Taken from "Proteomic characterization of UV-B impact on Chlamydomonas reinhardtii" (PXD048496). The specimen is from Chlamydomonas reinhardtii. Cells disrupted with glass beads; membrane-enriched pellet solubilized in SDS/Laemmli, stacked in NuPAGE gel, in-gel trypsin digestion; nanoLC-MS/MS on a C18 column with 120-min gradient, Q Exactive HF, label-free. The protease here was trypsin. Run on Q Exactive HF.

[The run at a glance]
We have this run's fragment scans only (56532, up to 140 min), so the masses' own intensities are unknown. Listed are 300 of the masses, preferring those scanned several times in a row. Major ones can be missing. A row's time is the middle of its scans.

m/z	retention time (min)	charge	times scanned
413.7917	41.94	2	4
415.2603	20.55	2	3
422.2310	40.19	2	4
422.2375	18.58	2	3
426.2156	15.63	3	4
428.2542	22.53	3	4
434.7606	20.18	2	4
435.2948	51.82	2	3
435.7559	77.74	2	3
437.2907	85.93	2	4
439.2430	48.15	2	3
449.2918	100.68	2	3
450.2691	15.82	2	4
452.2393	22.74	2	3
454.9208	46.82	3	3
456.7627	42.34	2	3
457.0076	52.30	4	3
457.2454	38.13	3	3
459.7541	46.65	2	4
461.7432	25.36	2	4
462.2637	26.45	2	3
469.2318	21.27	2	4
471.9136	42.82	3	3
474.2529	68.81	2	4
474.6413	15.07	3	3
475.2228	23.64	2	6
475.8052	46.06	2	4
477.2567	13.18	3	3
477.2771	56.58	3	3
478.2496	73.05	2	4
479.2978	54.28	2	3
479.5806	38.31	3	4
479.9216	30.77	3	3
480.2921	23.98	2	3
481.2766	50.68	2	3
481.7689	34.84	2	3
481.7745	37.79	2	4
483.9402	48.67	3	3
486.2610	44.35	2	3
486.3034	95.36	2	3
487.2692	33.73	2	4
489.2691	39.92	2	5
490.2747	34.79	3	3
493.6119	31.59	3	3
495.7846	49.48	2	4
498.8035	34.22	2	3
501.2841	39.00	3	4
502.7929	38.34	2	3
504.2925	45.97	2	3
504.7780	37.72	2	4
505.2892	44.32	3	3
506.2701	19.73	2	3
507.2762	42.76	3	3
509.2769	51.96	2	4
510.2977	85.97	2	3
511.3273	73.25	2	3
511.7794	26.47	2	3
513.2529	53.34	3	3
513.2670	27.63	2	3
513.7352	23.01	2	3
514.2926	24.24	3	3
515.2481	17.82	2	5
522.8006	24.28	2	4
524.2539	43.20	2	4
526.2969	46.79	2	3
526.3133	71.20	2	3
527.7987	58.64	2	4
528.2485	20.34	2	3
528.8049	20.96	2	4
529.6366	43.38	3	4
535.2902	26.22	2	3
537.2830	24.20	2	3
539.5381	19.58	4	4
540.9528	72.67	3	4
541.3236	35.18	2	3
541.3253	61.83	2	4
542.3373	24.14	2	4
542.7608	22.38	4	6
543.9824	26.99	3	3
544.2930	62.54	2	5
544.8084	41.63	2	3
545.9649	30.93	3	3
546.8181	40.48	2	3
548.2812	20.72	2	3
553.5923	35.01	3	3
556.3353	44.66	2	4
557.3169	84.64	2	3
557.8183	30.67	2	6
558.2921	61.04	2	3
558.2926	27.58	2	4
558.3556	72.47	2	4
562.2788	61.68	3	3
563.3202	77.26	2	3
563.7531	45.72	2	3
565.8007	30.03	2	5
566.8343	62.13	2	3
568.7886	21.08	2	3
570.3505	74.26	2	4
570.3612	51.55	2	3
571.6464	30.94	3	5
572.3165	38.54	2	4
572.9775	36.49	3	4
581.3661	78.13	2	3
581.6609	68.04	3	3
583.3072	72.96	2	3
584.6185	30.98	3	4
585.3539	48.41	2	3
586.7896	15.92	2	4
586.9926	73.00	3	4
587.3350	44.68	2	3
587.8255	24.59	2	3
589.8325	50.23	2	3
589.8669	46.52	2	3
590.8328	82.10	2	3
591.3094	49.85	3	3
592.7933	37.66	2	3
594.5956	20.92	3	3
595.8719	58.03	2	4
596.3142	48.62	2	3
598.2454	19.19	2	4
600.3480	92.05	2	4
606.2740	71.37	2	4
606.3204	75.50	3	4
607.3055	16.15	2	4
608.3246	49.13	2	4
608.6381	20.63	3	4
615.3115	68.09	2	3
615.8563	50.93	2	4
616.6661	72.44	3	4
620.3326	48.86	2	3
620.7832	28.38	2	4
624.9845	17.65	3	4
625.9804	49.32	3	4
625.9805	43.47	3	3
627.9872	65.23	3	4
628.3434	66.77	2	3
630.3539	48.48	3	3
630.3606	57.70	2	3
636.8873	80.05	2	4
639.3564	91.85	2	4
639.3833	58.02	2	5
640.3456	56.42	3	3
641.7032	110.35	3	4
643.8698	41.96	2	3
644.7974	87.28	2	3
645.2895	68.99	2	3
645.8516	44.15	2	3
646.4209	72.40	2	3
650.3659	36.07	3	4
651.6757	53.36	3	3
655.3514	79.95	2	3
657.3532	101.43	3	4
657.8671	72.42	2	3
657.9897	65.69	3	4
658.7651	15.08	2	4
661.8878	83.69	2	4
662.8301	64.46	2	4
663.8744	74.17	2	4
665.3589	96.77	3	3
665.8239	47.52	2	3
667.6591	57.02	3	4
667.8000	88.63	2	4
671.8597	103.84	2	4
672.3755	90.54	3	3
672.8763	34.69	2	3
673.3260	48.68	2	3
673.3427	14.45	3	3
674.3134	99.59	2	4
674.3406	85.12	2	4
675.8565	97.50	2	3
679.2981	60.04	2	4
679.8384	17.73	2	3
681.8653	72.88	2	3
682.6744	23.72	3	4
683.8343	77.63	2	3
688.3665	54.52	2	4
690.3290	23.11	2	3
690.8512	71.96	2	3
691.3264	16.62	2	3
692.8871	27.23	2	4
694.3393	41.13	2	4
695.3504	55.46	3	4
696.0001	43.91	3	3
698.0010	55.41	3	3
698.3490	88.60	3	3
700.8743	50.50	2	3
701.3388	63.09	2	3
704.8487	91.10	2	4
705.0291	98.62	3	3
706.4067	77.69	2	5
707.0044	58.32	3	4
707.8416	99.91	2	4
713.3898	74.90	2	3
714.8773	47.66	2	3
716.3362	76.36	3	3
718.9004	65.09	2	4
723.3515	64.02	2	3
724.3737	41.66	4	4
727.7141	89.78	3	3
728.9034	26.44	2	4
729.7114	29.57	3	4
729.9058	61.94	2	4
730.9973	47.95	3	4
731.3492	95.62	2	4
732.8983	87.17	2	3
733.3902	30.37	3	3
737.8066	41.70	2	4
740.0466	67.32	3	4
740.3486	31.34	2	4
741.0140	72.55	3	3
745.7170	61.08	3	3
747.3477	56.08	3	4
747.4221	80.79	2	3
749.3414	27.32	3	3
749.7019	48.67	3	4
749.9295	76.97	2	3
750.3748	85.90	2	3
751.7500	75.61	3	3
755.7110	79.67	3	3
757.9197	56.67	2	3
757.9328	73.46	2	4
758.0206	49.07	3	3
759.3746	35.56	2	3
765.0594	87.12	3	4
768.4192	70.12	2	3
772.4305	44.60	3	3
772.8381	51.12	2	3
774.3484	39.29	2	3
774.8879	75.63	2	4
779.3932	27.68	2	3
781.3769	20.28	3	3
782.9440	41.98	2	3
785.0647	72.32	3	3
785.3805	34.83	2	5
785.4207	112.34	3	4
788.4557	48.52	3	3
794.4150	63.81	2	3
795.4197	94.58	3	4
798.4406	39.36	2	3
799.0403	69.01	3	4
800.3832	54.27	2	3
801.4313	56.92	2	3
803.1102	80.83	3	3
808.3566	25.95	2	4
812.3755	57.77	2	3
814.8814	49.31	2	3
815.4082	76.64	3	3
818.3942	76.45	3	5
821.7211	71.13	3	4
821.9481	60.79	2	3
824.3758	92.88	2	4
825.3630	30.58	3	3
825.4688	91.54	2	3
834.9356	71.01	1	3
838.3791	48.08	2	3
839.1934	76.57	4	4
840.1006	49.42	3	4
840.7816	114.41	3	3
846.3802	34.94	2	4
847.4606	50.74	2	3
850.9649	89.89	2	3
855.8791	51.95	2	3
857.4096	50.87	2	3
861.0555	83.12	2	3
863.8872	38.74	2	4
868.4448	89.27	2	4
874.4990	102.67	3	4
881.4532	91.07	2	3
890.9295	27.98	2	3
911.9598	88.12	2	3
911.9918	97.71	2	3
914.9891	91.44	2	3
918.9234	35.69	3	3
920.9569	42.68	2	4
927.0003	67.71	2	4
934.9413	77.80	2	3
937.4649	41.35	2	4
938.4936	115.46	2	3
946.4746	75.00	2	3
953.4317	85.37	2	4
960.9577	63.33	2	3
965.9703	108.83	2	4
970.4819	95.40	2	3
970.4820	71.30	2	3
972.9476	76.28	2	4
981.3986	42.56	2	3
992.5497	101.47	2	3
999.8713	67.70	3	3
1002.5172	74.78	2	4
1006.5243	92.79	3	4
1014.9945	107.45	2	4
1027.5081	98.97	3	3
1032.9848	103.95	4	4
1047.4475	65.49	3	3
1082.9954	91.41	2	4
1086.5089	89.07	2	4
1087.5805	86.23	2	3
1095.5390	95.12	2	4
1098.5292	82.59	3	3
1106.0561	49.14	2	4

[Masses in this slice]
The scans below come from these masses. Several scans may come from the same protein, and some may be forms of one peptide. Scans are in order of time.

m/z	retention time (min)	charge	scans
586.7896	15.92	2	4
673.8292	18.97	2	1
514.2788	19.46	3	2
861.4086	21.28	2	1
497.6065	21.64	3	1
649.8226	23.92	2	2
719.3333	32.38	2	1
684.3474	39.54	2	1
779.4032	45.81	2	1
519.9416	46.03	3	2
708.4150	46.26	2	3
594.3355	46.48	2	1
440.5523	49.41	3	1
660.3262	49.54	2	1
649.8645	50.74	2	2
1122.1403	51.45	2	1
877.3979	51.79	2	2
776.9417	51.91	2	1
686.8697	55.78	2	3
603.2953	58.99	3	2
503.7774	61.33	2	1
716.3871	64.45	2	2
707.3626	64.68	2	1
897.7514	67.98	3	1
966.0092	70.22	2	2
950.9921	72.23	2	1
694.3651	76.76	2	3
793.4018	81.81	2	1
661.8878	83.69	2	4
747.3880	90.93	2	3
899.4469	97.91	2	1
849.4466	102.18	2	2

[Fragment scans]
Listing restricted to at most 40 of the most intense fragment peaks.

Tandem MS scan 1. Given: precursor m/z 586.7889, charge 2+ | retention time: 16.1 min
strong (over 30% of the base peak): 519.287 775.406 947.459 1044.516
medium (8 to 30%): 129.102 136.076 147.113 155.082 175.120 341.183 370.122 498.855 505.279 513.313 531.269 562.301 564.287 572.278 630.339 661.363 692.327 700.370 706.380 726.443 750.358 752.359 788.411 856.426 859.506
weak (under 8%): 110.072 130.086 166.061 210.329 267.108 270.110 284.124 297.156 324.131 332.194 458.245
Peptide call: AGPGDNVGMNIK
Chance of being right: 99%
From: Elongation factor Tu, chloroplastic (CHLRE_12g498600v5, A0A2K3D3E1)
Annotated peaks:
* 947.459 = y9+
* 775.406 = y7+
* 1044.516 = y10+
* 562.301 = y5+
* 129.102 = y1-H2O+
* 661.363 = y6+
* 147.113 = y1+
* 505.279 = y4+
* 270.110 = int PGD
* 130.086 = y1-NH3+

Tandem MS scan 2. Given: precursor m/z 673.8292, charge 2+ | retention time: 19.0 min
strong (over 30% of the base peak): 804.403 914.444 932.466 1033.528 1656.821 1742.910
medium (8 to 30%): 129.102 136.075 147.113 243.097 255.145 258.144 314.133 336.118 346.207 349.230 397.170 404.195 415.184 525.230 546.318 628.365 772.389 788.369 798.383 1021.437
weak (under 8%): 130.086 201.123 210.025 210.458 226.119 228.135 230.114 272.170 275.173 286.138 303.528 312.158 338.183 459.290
Peptide call: (+27.99)-VDATQEESLAQK
Chance of being right: 90%
From: Protein disulfide-isomerase (PDI, O48949)
Annotated peaks:
* 804.403 = y7+
* 914.444 = y8-H2O+
* 932.466 = y8+
* 1033.528 = y9+
* 546.318 = y5+
* 314.133 = b3+
* 243.097 = b2+
* 397.170 = b4-H2O+
* 525.230 = b5-H2O+
* 415.184 = b4+
* 346.207 = y3+
* 258.144 = y2-NH3+
* 147.113 = y1+
* 129.102 = y1-H2O+
* 459.290 = y4+
* 286.138 = a3+
* 201.123 = int SL
* 338.183 = y6++
* 275.173 = y2+
* 230.114 = int TQ
* 130.086 = y1-NH3+

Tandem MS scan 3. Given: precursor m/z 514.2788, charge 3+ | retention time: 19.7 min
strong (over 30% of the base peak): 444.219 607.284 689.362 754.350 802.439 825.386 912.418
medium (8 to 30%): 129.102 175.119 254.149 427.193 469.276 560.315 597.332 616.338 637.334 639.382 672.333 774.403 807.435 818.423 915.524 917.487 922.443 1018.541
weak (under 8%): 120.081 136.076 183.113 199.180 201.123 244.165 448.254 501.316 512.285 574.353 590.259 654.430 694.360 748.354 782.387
Peptide call: TGPPAVTVEDADKLK
Chance of being right: 90%
From: Protein disulfide-isomerase (PDI, O48949)
Annotated peaks:
* 689.362 = b14-NH3++
* 818.423 = y7+
* 1018.541 = y9+
* 917.487 = y8+
* 129.102 = y1-H2O+
* 574.353 = y5+
Apparently also in the isolation window: LSAFYGPDR/2 at m/z 513.26, with y1+ 175.119, b2+ 201.123, y4+ 444.219, y5+ 607.284, y6+ 754.350, y7+ 825.386, y8+ 912.418

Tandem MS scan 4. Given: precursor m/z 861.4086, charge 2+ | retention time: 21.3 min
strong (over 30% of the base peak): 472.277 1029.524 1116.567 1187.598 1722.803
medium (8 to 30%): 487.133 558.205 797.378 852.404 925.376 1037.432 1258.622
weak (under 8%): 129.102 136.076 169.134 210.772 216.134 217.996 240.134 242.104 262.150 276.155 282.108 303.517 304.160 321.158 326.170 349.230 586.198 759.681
Peptide call: GAGYDAASPSALQAAESR
Chance of being right: 90%
From: CRM domain-containing protein (CHLRE_14g630301v5, A0A2K3CYN2)
Annotated peaks:
* 1029.524 = y10+
* 1116.567 = y11+
* 1187.598 = y12+
* 1258.622 = y13+
* 852.404 = precursor-H2O++
* 797.378 = y16++
* 262.150 = y2+
* 136.076 = imm. Y

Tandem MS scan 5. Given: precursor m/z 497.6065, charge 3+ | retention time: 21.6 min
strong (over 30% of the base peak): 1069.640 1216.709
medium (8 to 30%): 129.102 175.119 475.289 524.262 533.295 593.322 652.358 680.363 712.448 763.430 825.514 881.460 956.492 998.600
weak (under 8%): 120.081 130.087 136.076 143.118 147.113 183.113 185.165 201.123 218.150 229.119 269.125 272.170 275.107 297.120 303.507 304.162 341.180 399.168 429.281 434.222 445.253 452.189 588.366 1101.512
Peptide call: DLDFLDRIWGLK
Chance of being right: 20%
Next best: (-17.03)-QYFALLDQLAGLR (15%)
The evidence is split between these peptides.
Annotated peaks (best match):
* 129.102 = y1-H2O+
* 120.081 = imm. F
* 147.113 = y1+
* 201.123 = a2+
* 130.087 = y1-NH3+
* 229.119 = b2+

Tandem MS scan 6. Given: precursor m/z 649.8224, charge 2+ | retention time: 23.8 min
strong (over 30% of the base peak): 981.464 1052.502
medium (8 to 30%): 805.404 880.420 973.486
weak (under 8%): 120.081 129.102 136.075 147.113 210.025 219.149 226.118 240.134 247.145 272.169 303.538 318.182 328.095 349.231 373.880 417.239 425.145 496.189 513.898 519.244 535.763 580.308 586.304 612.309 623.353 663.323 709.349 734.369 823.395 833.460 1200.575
Peptide call: VFATGNEYLER
Chance of being right: 99%
From: Uncharacterized protein (CHLRE_10g428650v5, A0A2K3D9N8)
Annotated peaks:
* 1052.502 = y9+
* 981.464 = y8+
* 880.420 = y7+
* 219.149 = a2+
* 580.308 = y4+
* 247.145 = b2+
* 709.349 = y5+
* 823.395 = y6+
* 120.081 = imm. F
* 136.075 = imm. Y
* 318.182 = b3+

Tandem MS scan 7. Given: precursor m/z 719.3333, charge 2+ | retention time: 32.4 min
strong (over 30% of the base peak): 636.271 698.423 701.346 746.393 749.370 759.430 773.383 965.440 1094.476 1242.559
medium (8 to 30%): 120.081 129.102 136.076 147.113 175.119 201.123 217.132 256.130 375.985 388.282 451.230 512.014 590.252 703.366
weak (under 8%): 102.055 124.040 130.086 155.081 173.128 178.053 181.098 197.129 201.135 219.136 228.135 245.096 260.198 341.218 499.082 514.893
Peptide call: VPFETDLAETC(+57.02)R
Chance of being right: 90%
From: NADP-dependent oxidoreductase domain-containing protein (CHLRE_10g461900v5, A0A2K3DBZ5)
Annotated peaks:
* 965.440 = y8+
* 749.370 = y6+
* 1094.476 = y9+
* 636.271 = y5+
* 590.252 = int PFETD
* 175.119 = y1+
* 120.081 = imm. F
* 197.129 = b2+
* 102.055 = imm. E

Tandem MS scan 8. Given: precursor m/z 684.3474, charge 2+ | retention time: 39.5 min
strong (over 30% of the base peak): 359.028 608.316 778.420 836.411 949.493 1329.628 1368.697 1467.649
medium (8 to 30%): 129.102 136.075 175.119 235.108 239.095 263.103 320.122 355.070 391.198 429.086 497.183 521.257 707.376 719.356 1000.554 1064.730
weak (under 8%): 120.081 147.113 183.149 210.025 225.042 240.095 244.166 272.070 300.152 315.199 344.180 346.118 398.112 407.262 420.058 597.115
Peptide call: DFGVIETYQAPK
Chance of being right: 99%
From: ADP-ribosylglycohydrolase (CHLRE_01g016150v5, A0A2K3E5T3)
Annotated peaks:
* 949.493 = y8+
* 836.411 = y7+
* 707.376 = y6+
* 320.122 = b3+
* 235.108 = a2+
* 263.103 = b2+
* 129.102 = y1-H2O+
* 136.075 = imm. Y
* 344.180 = int IET
* 244.166 = y2+
* 315.199 = y3+
* 147.113 = y1+
* 120.081 = imm. F

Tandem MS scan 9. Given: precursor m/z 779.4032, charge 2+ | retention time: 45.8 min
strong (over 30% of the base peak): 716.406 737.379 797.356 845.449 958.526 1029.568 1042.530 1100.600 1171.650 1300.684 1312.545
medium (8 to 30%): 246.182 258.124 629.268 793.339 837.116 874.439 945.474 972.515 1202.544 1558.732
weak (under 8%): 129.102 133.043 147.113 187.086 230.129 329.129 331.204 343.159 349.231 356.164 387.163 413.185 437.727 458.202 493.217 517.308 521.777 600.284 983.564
Peptide call: AWEAAALEAQSVGVR
Chance of being right: 99%
From: Uncharacterized protein (CHLRE_05g233305v5, A0A2K3DRU1)
Annotated peaks:
* 1029.568 = y10+
* 1300.684 = y13+
* 1100.600 = y11+
* 958.526 = y9+
* 845.449 = y8+
* 716.406 = y7+
* 1171.650 = y12+
* 258.124 = b2+
* 458.202 = b4+
* 387.163 = b3+
* 600.284 = b6+
* 517.308 = y5+
* 230.129 = a2+
* 343.159 = int EAAA
* 331.204 = y3+

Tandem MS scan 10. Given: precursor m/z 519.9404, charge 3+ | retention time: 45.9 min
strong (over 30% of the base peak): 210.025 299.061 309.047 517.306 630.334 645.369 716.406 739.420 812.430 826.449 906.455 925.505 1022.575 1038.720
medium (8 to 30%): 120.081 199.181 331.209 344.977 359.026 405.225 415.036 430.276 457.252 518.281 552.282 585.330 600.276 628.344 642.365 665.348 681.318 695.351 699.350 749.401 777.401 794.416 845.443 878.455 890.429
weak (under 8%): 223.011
Same neutral mass as scan 9, in a different charge state and at about the same time. Shared peaks include that scan's b6+, y3+, y5+, y7+ and y8+.
Peptide call: AWEAAALEAQSVGVR
Chance of being right: 99%
From: Uncharacterized protein (CHLRE_05g233305v5, A0A2K3DRU1)
Annotated peaks:
* 517.306 = y5+
* 716.406 = y7+
* 645.369 = y6+
* 845.443 = y8+
* 600.276 = b6+
* 695.351 = b7-H2O+
* 331.209 = y3+
* 628.344 = y6-NH3+
* 430.276 = y4+

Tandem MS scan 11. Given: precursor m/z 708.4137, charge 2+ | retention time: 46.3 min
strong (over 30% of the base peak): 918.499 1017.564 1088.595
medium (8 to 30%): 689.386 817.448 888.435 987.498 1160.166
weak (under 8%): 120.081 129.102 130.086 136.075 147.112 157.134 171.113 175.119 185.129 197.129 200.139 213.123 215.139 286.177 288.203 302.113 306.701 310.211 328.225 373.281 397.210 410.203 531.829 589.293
Peptide call: LTIAVTGATGLVGSR
Chance of being right: 99%
From: Uncharacterized protein (CHLRE_05g233305v5, A0A2K3DRU1)
Annotated peaks:
* 918.499 = y10+
* 1017.564 = y11+
* 1088.595 = y12+
* 817.448 = y9+
* 689.386 = y7+
* 175.119 = y1+
* 310.211 = b3-H2O+
* 215.139 = b2+
* 328.225 = b3+
* 286.177 = int TIA
* 197.129 = b2-H2O+
* 171.113 = int AV
* 185.129 = int IA
* 157.134 = int IA-CO

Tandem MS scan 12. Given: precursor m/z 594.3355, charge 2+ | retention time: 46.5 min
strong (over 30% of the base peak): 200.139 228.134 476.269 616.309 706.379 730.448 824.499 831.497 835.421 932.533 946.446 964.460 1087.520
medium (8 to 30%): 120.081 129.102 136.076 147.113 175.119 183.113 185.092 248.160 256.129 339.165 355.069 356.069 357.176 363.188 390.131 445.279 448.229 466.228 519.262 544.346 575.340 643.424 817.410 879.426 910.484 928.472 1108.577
Peptide call: (+27.99)-VGATTSVVNAIK
Chance of being right: 85%
From: Uncharacterized protein (CHLRE_05g233305v5, A0A2K3DRU1)
Annotated peaks:
* 932.533 = y9+
* 730.448 = y7+
* 831.497 = y8+
* 228.134 = a3+
* 928.472 = b10+
* 357.176 = b4+
* 339.165 = b4-H2O+
* 256.129 = b3+
* 643.424 = y6+
* 129.102 = y1-H2O+
* 147.113 = y1+
* 544.346 = y5+
* 185.092 = b2+
* 445.279 = y4+

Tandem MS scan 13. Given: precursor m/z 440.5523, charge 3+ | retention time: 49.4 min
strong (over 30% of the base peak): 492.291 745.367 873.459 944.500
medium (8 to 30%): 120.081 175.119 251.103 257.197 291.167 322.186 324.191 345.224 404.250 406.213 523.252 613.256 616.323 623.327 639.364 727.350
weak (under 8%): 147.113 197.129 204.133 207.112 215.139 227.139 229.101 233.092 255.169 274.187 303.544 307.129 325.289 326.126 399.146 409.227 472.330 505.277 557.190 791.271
Peptide call: YDPAKEFFFR
Chance of being right: 99%
From: peptidylprolyl isomerase (CHLRE_01g001750v5, A8JD56)
Annotated peaks:
* 745.367 = y5+
* 944.500 = y7+
* 873.459 = y6+
* 616.323 = y4+
* 727.350 = y5-H2O+
* 120.081 = imm. F
* 175.119 = y1+
* 251.103 = a2+
* 322.186 = y2+

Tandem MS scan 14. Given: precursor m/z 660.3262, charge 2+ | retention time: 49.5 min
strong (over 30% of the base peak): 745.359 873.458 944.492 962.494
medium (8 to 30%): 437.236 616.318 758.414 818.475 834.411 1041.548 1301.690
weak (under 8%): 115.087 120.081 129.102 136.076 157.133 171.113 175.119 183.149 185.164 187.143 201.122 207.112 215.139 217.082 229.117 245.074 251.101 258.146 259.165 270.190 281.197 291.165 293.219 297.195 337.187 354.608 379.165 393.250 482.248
Same neutral mass as scan 13, at another charge and at about the same time. Recurring here: scan 13's y1+, y4+, y5+, y6+ and y7+.
Peptide call: YDPAKEFFFR
Chance of being right: 99%
From: peptidylprolyl isomerase (CHLRE_01g001750v5, A8JD56)
Annotated peaks:
* 745.359 = y5+
* 873.458 = y6+
* 944.492 = y7+
* 1041.548 = y8+
* 616.318 = y4+
* 437.236 = y6++
* 175.119 = y1+
* 120.081 = imm. F
* 136.076 = imm. Y
* 251.101 = a2+
* 258.146 = int KE

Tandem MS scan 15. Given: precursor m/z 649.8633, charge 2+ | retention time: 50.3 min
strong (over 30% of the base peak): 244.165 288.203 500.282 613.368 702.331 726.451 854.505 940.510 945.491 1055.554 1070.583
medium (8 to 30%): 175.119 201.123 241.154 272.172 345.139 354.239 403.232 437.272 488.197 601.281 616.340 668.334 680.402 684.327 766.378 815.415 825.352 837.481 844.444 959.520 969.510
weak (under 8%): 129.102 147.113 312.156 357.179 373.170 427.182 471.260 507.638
Peptide call: (+27.99)-VLLTLDEKDPK
Chance of being right: 75%
From: Uncharacterized protein (CHLRE_08g359750v5, A8JGF8), if the peptide is right
Annotated peaks:
* 1055.554 = b9+
* 945.491 = y8+
* 244.165 = y2+
* 844.444 = y7+
* 488.197 = int DEKD
* 241.154 = b2+
* 616.340 = y5+
* 354.239 = b3+
* 437.272 = b4-H2O+
* 373.170 = int DEK
* 357.179 = y6-H2O++
* 129.102 = y1-H2O+
* 147.113 = y1+

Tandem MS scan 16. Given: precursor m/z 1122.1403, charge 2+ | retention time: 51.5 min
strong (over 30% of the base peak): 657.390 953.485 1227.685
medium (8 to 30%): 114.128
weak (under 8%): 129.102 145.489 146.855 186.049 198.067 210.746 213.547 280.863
Peptide call: IVKDFTAQIQTLDIPGEVKK
Chance of being right: 60%
From: Elongation factor Tu, chloroplastic (CHLRE_12g498600v5, A0A2K3D3E1), if the peptide is right
Annotated peaks:
* 657.390 = y6+
* 1227.685 = y11+
* 129.102 = y1-H2O+

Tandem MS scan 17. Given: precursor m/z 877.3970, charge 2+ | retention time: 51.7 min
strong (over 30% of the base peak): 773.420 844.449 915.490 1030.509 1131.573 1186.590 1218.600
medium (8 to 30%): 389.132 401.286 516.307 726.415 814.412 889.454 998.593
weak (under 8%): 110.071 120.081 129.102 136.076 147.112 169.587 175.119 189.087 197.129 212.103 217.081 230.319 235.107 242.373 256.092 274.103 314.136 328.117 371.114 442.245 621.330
Peptide call: DTGDFSTDAAAADDLIR
Chance of being right: 99%
From: peptidylprolyl isomerase (CHLRE_01g001750v5, A8JD56)
Annotated peaks:
* 1218.600 = y12+
* 915.490 = y9+
* 844.449 = y8+
* 1131.573 = y11+
* 1030.509 = y10+
* 773.420 = y7+
* 516.307 = y4+
* 401.286 = y3+
* 389.132 = b4+
* 175.119 = y1+
* 371.114 = b4-H2O+
* 217.081 = b2+
* 256.092 = b3-H2O+
* 274.103 = b3+
* 189.087 = a2+
* 120.081 = imm. F
* 235.107 = int FS

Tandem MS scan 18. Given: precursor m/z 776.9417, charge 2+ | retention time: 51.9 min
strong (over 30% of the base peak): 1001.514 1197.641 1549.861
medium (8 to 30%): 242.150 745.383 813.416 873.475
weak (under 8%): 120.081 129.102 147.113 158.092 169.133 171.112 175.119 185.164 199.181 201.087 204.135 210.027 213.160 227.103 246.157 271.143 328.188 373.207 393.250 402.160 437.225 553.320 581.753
Peptide call: VAALPVGANLVEVDGK picked at isotope +1
Chance of being right: 90%
From: Uncharacterized protein (CHLRE_02g117900v5, A0A2K3E3F4)
Annotated peaks:
* 1197.641 = y12+
* 1001.514 = y10+
* 242.150 = b3+
* 873.475 = y8+
* 171.112 = b2+
* 328.188 = int VEV
* 129.102 = y1-H2O+
* 204.135 = y2+
* 147.113 = y1+
* 213.160 = int LV
* 185.164 = int LV-CO

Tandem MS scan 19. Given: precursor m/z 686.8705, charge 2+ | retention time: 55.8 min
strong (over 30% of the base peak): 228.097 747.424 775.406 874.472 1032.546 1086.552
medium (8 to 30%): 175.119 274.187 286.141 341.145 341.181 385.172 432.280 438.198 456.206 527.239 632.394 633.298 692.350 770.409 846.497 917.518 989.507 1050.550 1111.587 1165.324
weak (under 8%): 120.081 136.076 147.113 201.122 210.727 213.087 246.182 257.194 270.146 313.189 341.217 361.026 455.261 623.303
Peptide call: (+27.99)-AAGLDAVDTVSVVK
Chance of being right: 85%
From: Protein disulfide-isomerase (PDI, O48949)
Annotated peaks:
* 1032.546 = y10+
* 228.097 = b3+
* 747.424 = y7+
* 917.518 = y9+
* 846.497 = y8+
* 632.394 = y6+
* 432.280 = y4+
* 341.181 = b4+
* 456.206 = b5+
* 438.198 = b5-H2O+
* 286.141 = int GLD
* 527.239 = b6+
* 246.182 = y2+
* 147.113 = y1+
* 313.189 = a4+
* 201.122 = int TV

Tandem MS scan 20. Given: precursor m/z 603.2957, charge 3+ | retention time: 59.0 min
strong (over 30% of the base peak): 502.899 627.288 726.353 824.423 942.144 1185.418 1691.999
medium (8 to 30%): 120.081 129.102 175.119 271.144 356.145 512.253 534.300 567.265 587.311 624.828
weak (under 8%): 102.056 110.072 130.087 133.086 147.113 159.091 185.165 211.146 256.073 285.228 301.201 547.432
Peptide call: none found

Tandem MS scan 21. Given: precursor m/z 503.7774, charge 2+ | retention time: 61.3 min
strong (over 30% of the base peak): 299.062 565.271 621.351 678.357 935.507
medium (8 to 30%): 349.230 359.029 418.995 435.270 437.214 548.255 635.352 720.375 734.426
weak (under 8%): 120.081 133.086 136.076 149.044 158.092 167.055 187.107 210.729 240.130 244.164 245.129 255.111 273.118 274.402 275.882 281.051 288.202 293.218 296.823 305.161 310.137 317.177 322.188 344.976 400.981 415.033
Peptide call: AGGSIWLFR
Chance of being right: 99%
From: CRM domain-containing protein (CHLRE_14g630301v5, A0A2K3CYN2)
Annotated peaks:
* 621.351 = y4+
* 935.507 = y8+
* 435.270 = y3+
* 734.426 = y5+
* 120.081 = imm. F
* 322.188 = y2+
* 305.161 = y2-NH3+
* 255.111 = b4-H2O+
* 273.118 = b4+
* 158.092 = a3+

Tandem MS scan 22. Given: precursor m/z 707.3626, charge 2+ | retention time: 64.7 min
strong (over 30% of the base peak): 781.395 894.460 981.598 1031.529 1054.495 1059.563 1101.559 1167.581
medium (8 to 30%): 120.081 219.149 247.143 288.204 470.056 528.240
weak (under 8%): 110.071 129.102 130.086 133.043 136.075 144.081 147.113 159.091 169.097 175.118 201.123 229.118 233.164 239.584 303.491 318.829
Peptide call: VFLC(+57.02)LNTYDLR
Chance of being right: 99%
From: Uncharacterized protein (CHLRE_10g428650v5, A0A2K3D9N8)
Annotated peaks:
* 1054.495 = y8+
* 1167.581 = y9+
* 894.460 = y7+
* 288.204 = y2+
* 219.149 = a2+
* 247.143 = b2+
* 120.081 = imm. F
* 175.118 = y1+
* 201.123 = int DL-CO
* 229.118 = int DL
* 136.075 = imm. Y
* 133.043 = imm. C(cam)

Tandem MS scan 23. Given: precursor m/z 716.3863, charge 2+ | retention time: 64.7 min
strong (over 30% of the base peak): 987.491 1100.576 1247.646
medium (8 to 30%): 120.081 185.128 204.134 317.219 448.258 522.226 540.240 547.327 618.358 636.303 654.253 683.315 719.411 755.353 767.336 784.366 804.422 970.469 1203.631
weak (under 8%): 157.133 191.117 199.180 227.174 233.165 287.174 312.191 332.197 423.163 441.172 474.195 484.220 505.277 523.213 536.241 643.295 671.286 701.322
Peptide call: IAFLD(-18.01)GNTAVMLGK
Chance of being right: 85%
From: Elongation factor Tu, chloroplastic (CHLRE_12g498600v5, A0A2K3D3E1)
Annotated peaks:
* 1100.576 = y11+
* 987.491 = y10+
* 1247.646 = y12+
* 448.258 = y4+
* 618.358 = y6+
* 547.327 = y5+
* 970.469 = y10-NH3+
* 120.081 = imm. F
* 185.128 = b2+
* 317.219 = y3+
* 204.134 = y2+
* 719.411 = y7+
* 157.133 = a2+
* 332.197 = b3+

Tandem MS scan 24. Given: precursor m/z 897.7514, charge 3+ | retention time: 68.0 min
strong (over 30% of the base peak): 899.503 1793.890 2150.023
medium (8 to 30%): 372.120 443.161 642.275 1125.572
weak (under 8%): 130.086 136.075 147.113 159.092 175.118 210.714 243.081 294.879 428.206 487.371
Peptide call: (-17.03)-QMEAVGQPFDREDMLDDVRETVK
Chance of being right: 60%
From: peptidylprolyl isomerase (CHLRE_01g001750v5, A8JD56), if the peptide is right
Annotated peaks:
* 2150.023 = y18+
* 372.120 = b3+
* 443.161 = b4+
* 243.081 = b2+
* 147.113 = y1+
* 130.086 = y1-NH3+

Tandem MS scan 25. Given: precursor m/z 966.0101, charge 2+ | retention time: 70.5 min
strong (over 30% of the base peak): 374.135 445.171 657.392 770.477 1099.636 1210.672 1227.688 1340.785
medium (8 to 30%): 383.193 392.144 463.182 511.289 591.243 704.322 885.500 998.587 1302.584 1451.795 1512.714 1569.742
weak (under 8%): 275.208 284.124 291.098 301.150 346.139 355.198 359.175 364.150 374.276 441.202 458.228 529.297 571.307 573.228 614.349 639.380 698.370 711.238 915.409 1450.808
Peptide call: (+27.99)-DFTAQIQTLDIPGEVKK
Chance of being right: 85%
From: Elongation factor Tu, chloroplastic (CHLRE_12g498600v5, A0A2K3D3E1)
Annotated peaks:
* 657.392 = y6+
* 1340.785 = y12+
* 1210.672 = y11-NH3+
* 1099.636 = y10+
* 445.171 = b4-H2O+
* 1227.688 = y11+
* 770.477 = y7+
* 374.135 = b3-H2O+
* 885.500 = y8+
* 463.182 = b4+
* 392.144 = b3+
* 998.587 = y9+
* 704.322 = b6+
* 383.193 = int DIPG
* 511.289 = int PGEVK
* 591.243 = b5+
* 573.228 = b5-H2O+
* 291.098 = b2+
* 374.276 = y3+
* 614.349 = y11++
* 639.380 = y6-H2O+
* 284.124 = int PGE
* 364.150 = a3+
* 301.150 = int TAQ
* 275.208 = y2+

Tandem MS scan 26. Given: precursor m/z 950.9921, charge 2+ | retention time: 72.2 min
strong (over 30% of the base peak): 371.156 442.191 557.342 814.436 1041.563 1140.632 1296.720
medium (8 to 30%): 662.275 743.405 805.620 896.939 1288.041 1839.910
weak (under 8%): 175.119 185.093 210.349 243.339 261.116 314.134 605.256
Peptide call: (+27.99)-GVEGAYGVVNLAGEPIATR
Chance of being right: 90%
From: Uncharacterized protein (CHLRE_05g233305v5, A0A2K3DRU1)
Annotated peaks:
* 1296.720 = y13+
* 1140.632 = y11+
* 1041.563 = y10+
* 814.436 = y8+
* 557.342 = y5+
* 371.156 = b4+
* 442.191 = b5+
* 662.275 = b7+
* 743.405 = y7+
* 605.256 = b6+
* 314.134 = b3+
* 175.119 = y1+
* 185.093 = b2+

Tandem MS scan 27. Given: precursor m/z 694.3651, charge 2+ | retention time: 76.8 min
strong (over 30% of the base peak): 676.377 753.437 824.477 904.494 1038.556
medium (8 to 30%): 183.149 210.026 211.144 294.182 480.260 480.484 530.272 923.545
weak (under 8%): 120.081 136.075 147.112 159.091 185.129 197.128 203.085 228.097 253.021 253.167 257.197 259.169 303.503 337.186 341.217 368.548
Peptide call: AMFDVAPPVVWR
Chance of being right: 90%
From: peptidylprolyl isomerase (CHLRE_01g001750v5, A8JD56)
Annotated peaks:
* 753.437 = y6+
* 824.477 = y7+
* 923.545 = y8+
* 294.182 = int PPV
* 120.081 = imm. F
* 159.091 = imm. W
* 203.085 = b2+
* 197.128 = int PV

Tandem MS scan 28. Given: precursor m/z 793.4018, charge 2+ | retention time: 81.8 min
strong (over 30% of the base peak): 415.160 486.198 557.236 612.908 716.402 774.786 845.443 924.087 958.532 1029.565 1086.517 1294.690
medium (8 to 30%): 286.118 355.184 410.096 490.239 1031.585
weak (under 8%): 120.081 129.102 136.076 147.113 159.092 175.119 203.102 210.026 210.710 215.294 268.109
Relative to scan 9, the neutral mass is about 28.00 Da heavier. Shared peaks include that scan's y7+, y8+, y9+ and y10+. Shifted by that mass: that scan's b2+ to 286.118, b3+ to 415.160, b4+ to 486.198.
Peptide call: (+27.99)-AWEAAALEAQSVGVR
Chance of being right: 85%
From: Uncharacterized protein (CHLRE_05g233305v5, A0A2K3DRU1)
Annotated peaks:
* 958.532 = y9+
* 845.443 = y8+
* 1029.565 = y10+
* 486.198 = b4+
* 557.236 = b5+
* 716.402 = y7+
* 415.160 = b3+
* 286.118 = b2+
* 175.119 = y1+
* 268.109 = b2-H2O+
* 159.092 = imm. W

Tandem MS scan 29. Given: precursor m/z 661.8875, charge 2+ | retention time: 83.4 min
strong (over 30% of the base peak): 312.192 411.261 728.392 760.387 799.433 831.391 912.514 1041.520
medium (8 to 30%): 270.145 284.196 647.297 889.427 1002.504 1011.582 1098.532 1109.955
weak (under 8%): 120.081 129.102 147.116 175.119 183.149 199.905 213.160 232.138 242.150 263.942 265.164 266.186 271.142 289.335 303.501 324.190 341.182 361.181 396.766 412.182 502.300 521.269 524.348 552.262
Peptide call: (+27.99)-IGIVLAPEGGALGK
Chance of being right: 40%
From: Uncharacterized protein (CHLRE_05g233305v5, A0A2K3DRU1), if the peptide is right
Annotated peaks:
* 728.392 = y8+
* 799.433 = y9+
* 912.514 = y10+
* 411.261 = b4+
* 312.192 = b3+
* 1011.582 = y11+
* 284.196 = a3+
* 502.300 = y6+
* 524.348 = b5+
* 412.182 = int PEGGA
* 242.150 = int GAL
* 129.102 = y1-H2O+
* 213.160 = int IV

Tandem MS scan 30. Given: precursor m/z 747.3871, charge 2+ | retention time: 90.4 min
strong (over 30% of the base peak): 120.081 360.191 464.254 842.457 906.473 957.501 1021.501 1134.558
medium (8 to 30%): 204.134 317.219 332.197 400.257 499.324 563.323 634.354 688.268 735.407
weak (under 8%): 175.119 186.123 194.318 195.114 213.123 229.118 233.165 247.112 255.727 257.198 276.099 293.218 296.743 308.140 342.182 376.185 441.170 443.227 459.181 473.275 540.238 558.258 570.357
Peptide call: (+27.99)-IAFLDGNTAVM(+15.99)LGK
Chance of being right: 85%
From: Elongation factor Tu, chloroplastic (CHLRE_12g498600v5, A0A2K3D3E1)
Annotated peaks:
* 1021.501 = y10+
* 957.501 = y10-CH4SO+
* 120.081 = imm. F
* 360.191 = b3+
* 906.473 = y9+
* 464.254 = y4+
* 735.407 = y7+
* 563.323 = y5+
* 317.219 = y3+
* 400.257 = y4-CH4SO+
* 332.197 = a3+
* 634.354 = y6+
* 499.324 = y5-CH4SO+
* 204.134 = y2+
* 213.123 = b2+
* 473.275 = b4+
* 570.357 = y6-CH4SO+
* 376.185 = int FLD
* 342.182 = b3-H2O+
* 229.118 = int LD
* 195.114 = b2-H2O+
* 247.112 = int VM(+15.99)
* 186.123 = y2-H2O+

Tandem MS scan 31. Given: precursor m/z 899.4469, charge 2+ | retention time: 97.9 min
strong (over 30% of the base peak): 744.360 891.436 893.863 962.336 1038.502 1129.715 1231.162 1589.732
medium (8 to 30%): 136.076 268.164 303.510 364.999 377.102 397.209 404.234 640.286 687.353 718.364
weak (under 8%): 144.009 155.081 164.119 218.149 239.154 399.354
Peptide call: LSYPGLEFFGPADWAK
Chance of being right: 90%
From: Uncharacterized protein (CHLRE_05g233305v5, A0A2K3DRU1)
Annotated peaks:
* 1038.502 = y9+
* 891.436 = y8+
* 744.360 = y7+
* 687.353 = y6+
* 397.209 = int PGLE
* 404.234 = y3+
* 136.076 = imm. Y
* 268.164 = int PGL
* 155.081 = int PG
* 218.149 = y2+

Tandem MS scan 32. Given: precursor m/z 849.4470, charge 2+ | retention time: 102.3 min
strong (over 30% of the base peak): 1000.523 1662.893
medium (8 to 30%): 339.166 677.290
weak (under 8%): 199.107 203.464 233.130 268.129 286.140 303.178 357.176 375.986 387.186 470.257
Peptide call: (+27.99)-AVSALDIPILVC(+57.02)DQR
Chance of being right: 90%
From: Sedoheptulose-1,7-bisphosphatase, chloroplastic (CSBP, P46284)
Annotated peaks:
* 1000.523 = y8+
* 339.166 = b4-H2O+
* 677.290 = y5+
* 268.129 = b3-H2O+
* 357.176 = b4+
* 470.257 = b5+
* 303.178 = y2+
* 387.186 = int SALD
* 286.140 = b3+
* 199.107 = b2+

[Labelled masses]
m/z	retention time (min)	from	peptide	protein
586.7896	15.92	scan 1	AGPGDNVGMNIK	Elongation factor Tu, chloroplastic (A0A2K3D3E1)
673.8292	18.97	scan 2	(+27.99)-VDATQEESLAQK	PDI
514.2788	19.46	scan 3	TGPPAVTVEDADKLK	PDI
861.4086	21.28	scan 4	GAGYDAASPSALQAAESR	CRM domain-containing protein (A0A2K3CYN2)
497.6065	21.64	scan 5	DLDFLDRIWGLK (only a guess)	-
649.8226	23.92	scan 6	VFATGNEYLER	Uncharacterized protein (A0A2K3D9N8)
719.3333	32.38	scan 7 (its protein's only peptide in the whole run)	VPFETDLAETC(+57.02)R	NADP-dependent oxidoreductase domain-containing protein (A0A2K3DBZ5) (rests on one peptide)
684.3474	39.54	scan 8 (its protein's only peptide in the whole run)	DFGVIETYQAPK	ADP-ribosylglycohydrolase (A0A2K3E5T3) (rests on one peptide)
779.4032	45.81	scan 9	AWEAAALEAQSVGVR	Uncharacterized protein (A0A2K3DRU1)
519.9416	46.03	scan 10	AWEAAALEAQSVGVR	Uncharacterized protein (A0A2K3DRU1)
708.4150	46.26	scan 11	LTIAVTGATGLVGSR	Uncharacterized protein (A0A2K3DRU1)
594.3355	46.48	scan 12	(+27.99)-VGATTSVVNAIK	Uncharacterized protein (A0A2K3DRU1)
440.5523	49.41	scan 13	YDPAKEFFFR	peptidylprolyl isomerase (A8JD56)
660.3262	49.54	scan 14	YDPAKEFFFR	peptidylprolyl isomerase (A8JD56)
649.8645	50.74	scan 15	(+27.99)-VLLTLDEKDPK (uncertain)	Uncharacterized protein (A8JGF8), if the peptide is right
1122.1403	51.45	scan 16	IVKDFTAQIQTLDIPGEVKK (uncertain)	Elongation factor Tu, chloroplastic (A0A2K3D3E1), if the peptide is right
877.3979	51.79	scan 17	DTGDFSTDAAAADDLIR	peptidylprolyl isomerase (A8JD56)
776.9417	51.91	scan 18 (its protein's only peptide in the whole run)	VAALPVGANLVEVDGK picked at isotope +1	Uncharacterized protein (A0A2K3E3F4) (rests on one peptide)
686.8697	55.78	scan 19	(+27.99)-AAGLDAVDTVSVVK	PDI
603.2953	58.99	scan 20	unknown	-
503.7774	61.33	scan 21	AGGSIWLFR	CRM domain-containing protein (A0A2K3CYN2)
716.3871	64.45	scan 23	IAFLD(-18.01)GNTAVMLGK	Elongation factor Tu, chloroplastic (A0A2K3D3E1)
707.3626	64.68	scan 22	VFLC(+57.02)LNTYDLR	Uncharacterized protein (A0A2K3D9N8)
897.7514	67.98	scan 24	(-17.03)-QMEAVGQPFDREDMLDDVRETVK (uncertain)	peptidylprolyl isomerase (A8JD56), if the peptide is right
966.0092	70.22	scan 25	(+27.99)-DFTAQIQTLDIPGEVKK	Elongation factor Tu, chloroplastic (A0A2K3D3E1)
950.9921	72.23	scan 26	(+27.99)-GVEGAYGVVNLAGEPIATR	Uncharacterized protein (A0A2K3DRU1)
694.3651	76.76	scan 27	AMFDVAPPVVWR	peptidylprolyl isomerase (A8JD56)
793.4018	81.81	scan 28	(+27.99)-AWEAAALEAQSVGVR	Uncharacterized protein (A0A2K3DRU1)
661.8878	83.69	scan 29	(+27.99)-IGIVLAPEGGALGK (only a guess)	Uncharacterized protein (A0A2K3DRU1), if the peptide is right
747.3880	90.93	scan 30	(+27.99)-IAFLDGNTAVM(+15.99)LGK	Elongation factor Tu, chloroplastic (A0A2K3D3E1)
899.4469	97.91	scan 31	LSYPGLEFFGPADWAK	Uncharacterized protein (A0A2K3DRU1)
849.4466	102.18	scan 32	(+27.99)-AVSALDIPILVC(+57.02)DQR	CSBP

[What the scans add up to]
- Scans 1, 23, 25 and 30: 3 peptides of Elongation factor Tu, chloroplastic (CHLRE_12g498600v5, A0A2K3D3E1). These scans cover residues 359-370, 397-413 and 482-495 of its 502 residues. Scan 16 may belong here too.
- Scans 2, 3 and 19: 3 peptides of Protein disulfide-isomerase (PDI, O48949). These scans cover residues 107-118, 156-170 and 218-231 of its 532 residues.
- Scans 4 and 21: 2 peptides of CRM domain-containing protein (CHLRE_14g630301v5, A0A2K3CYN2). These scans cover residues 514-540 of its 1100 residues.
- Scans 6 and 22: 2 peptides of Uncharacterized protein (CHLRE_10g428650v5, A0A2K3D9N8). These scans cover residues 212-222 and 359-369 of its 728 residues.
- Scans 9, 10, 11, 12, 26, 28 and 31: 5 peptides of Uncharacterized protein (CHLRE_05g233305v5, A0A2K3DRU1). These scans cover residues 88-102, 128-162, 176-187 and 232-246 of its 390 residues. Scan 29 may belong here too.
- Scans 13, 14, 17 and 27: 3 peptides of peptidylprolyl isomerase (CHLRE_01g001750v5, A8JD56). These scans cover residues 191-212 and 224-240 of its 548 residues. Scan 24 may belong here too.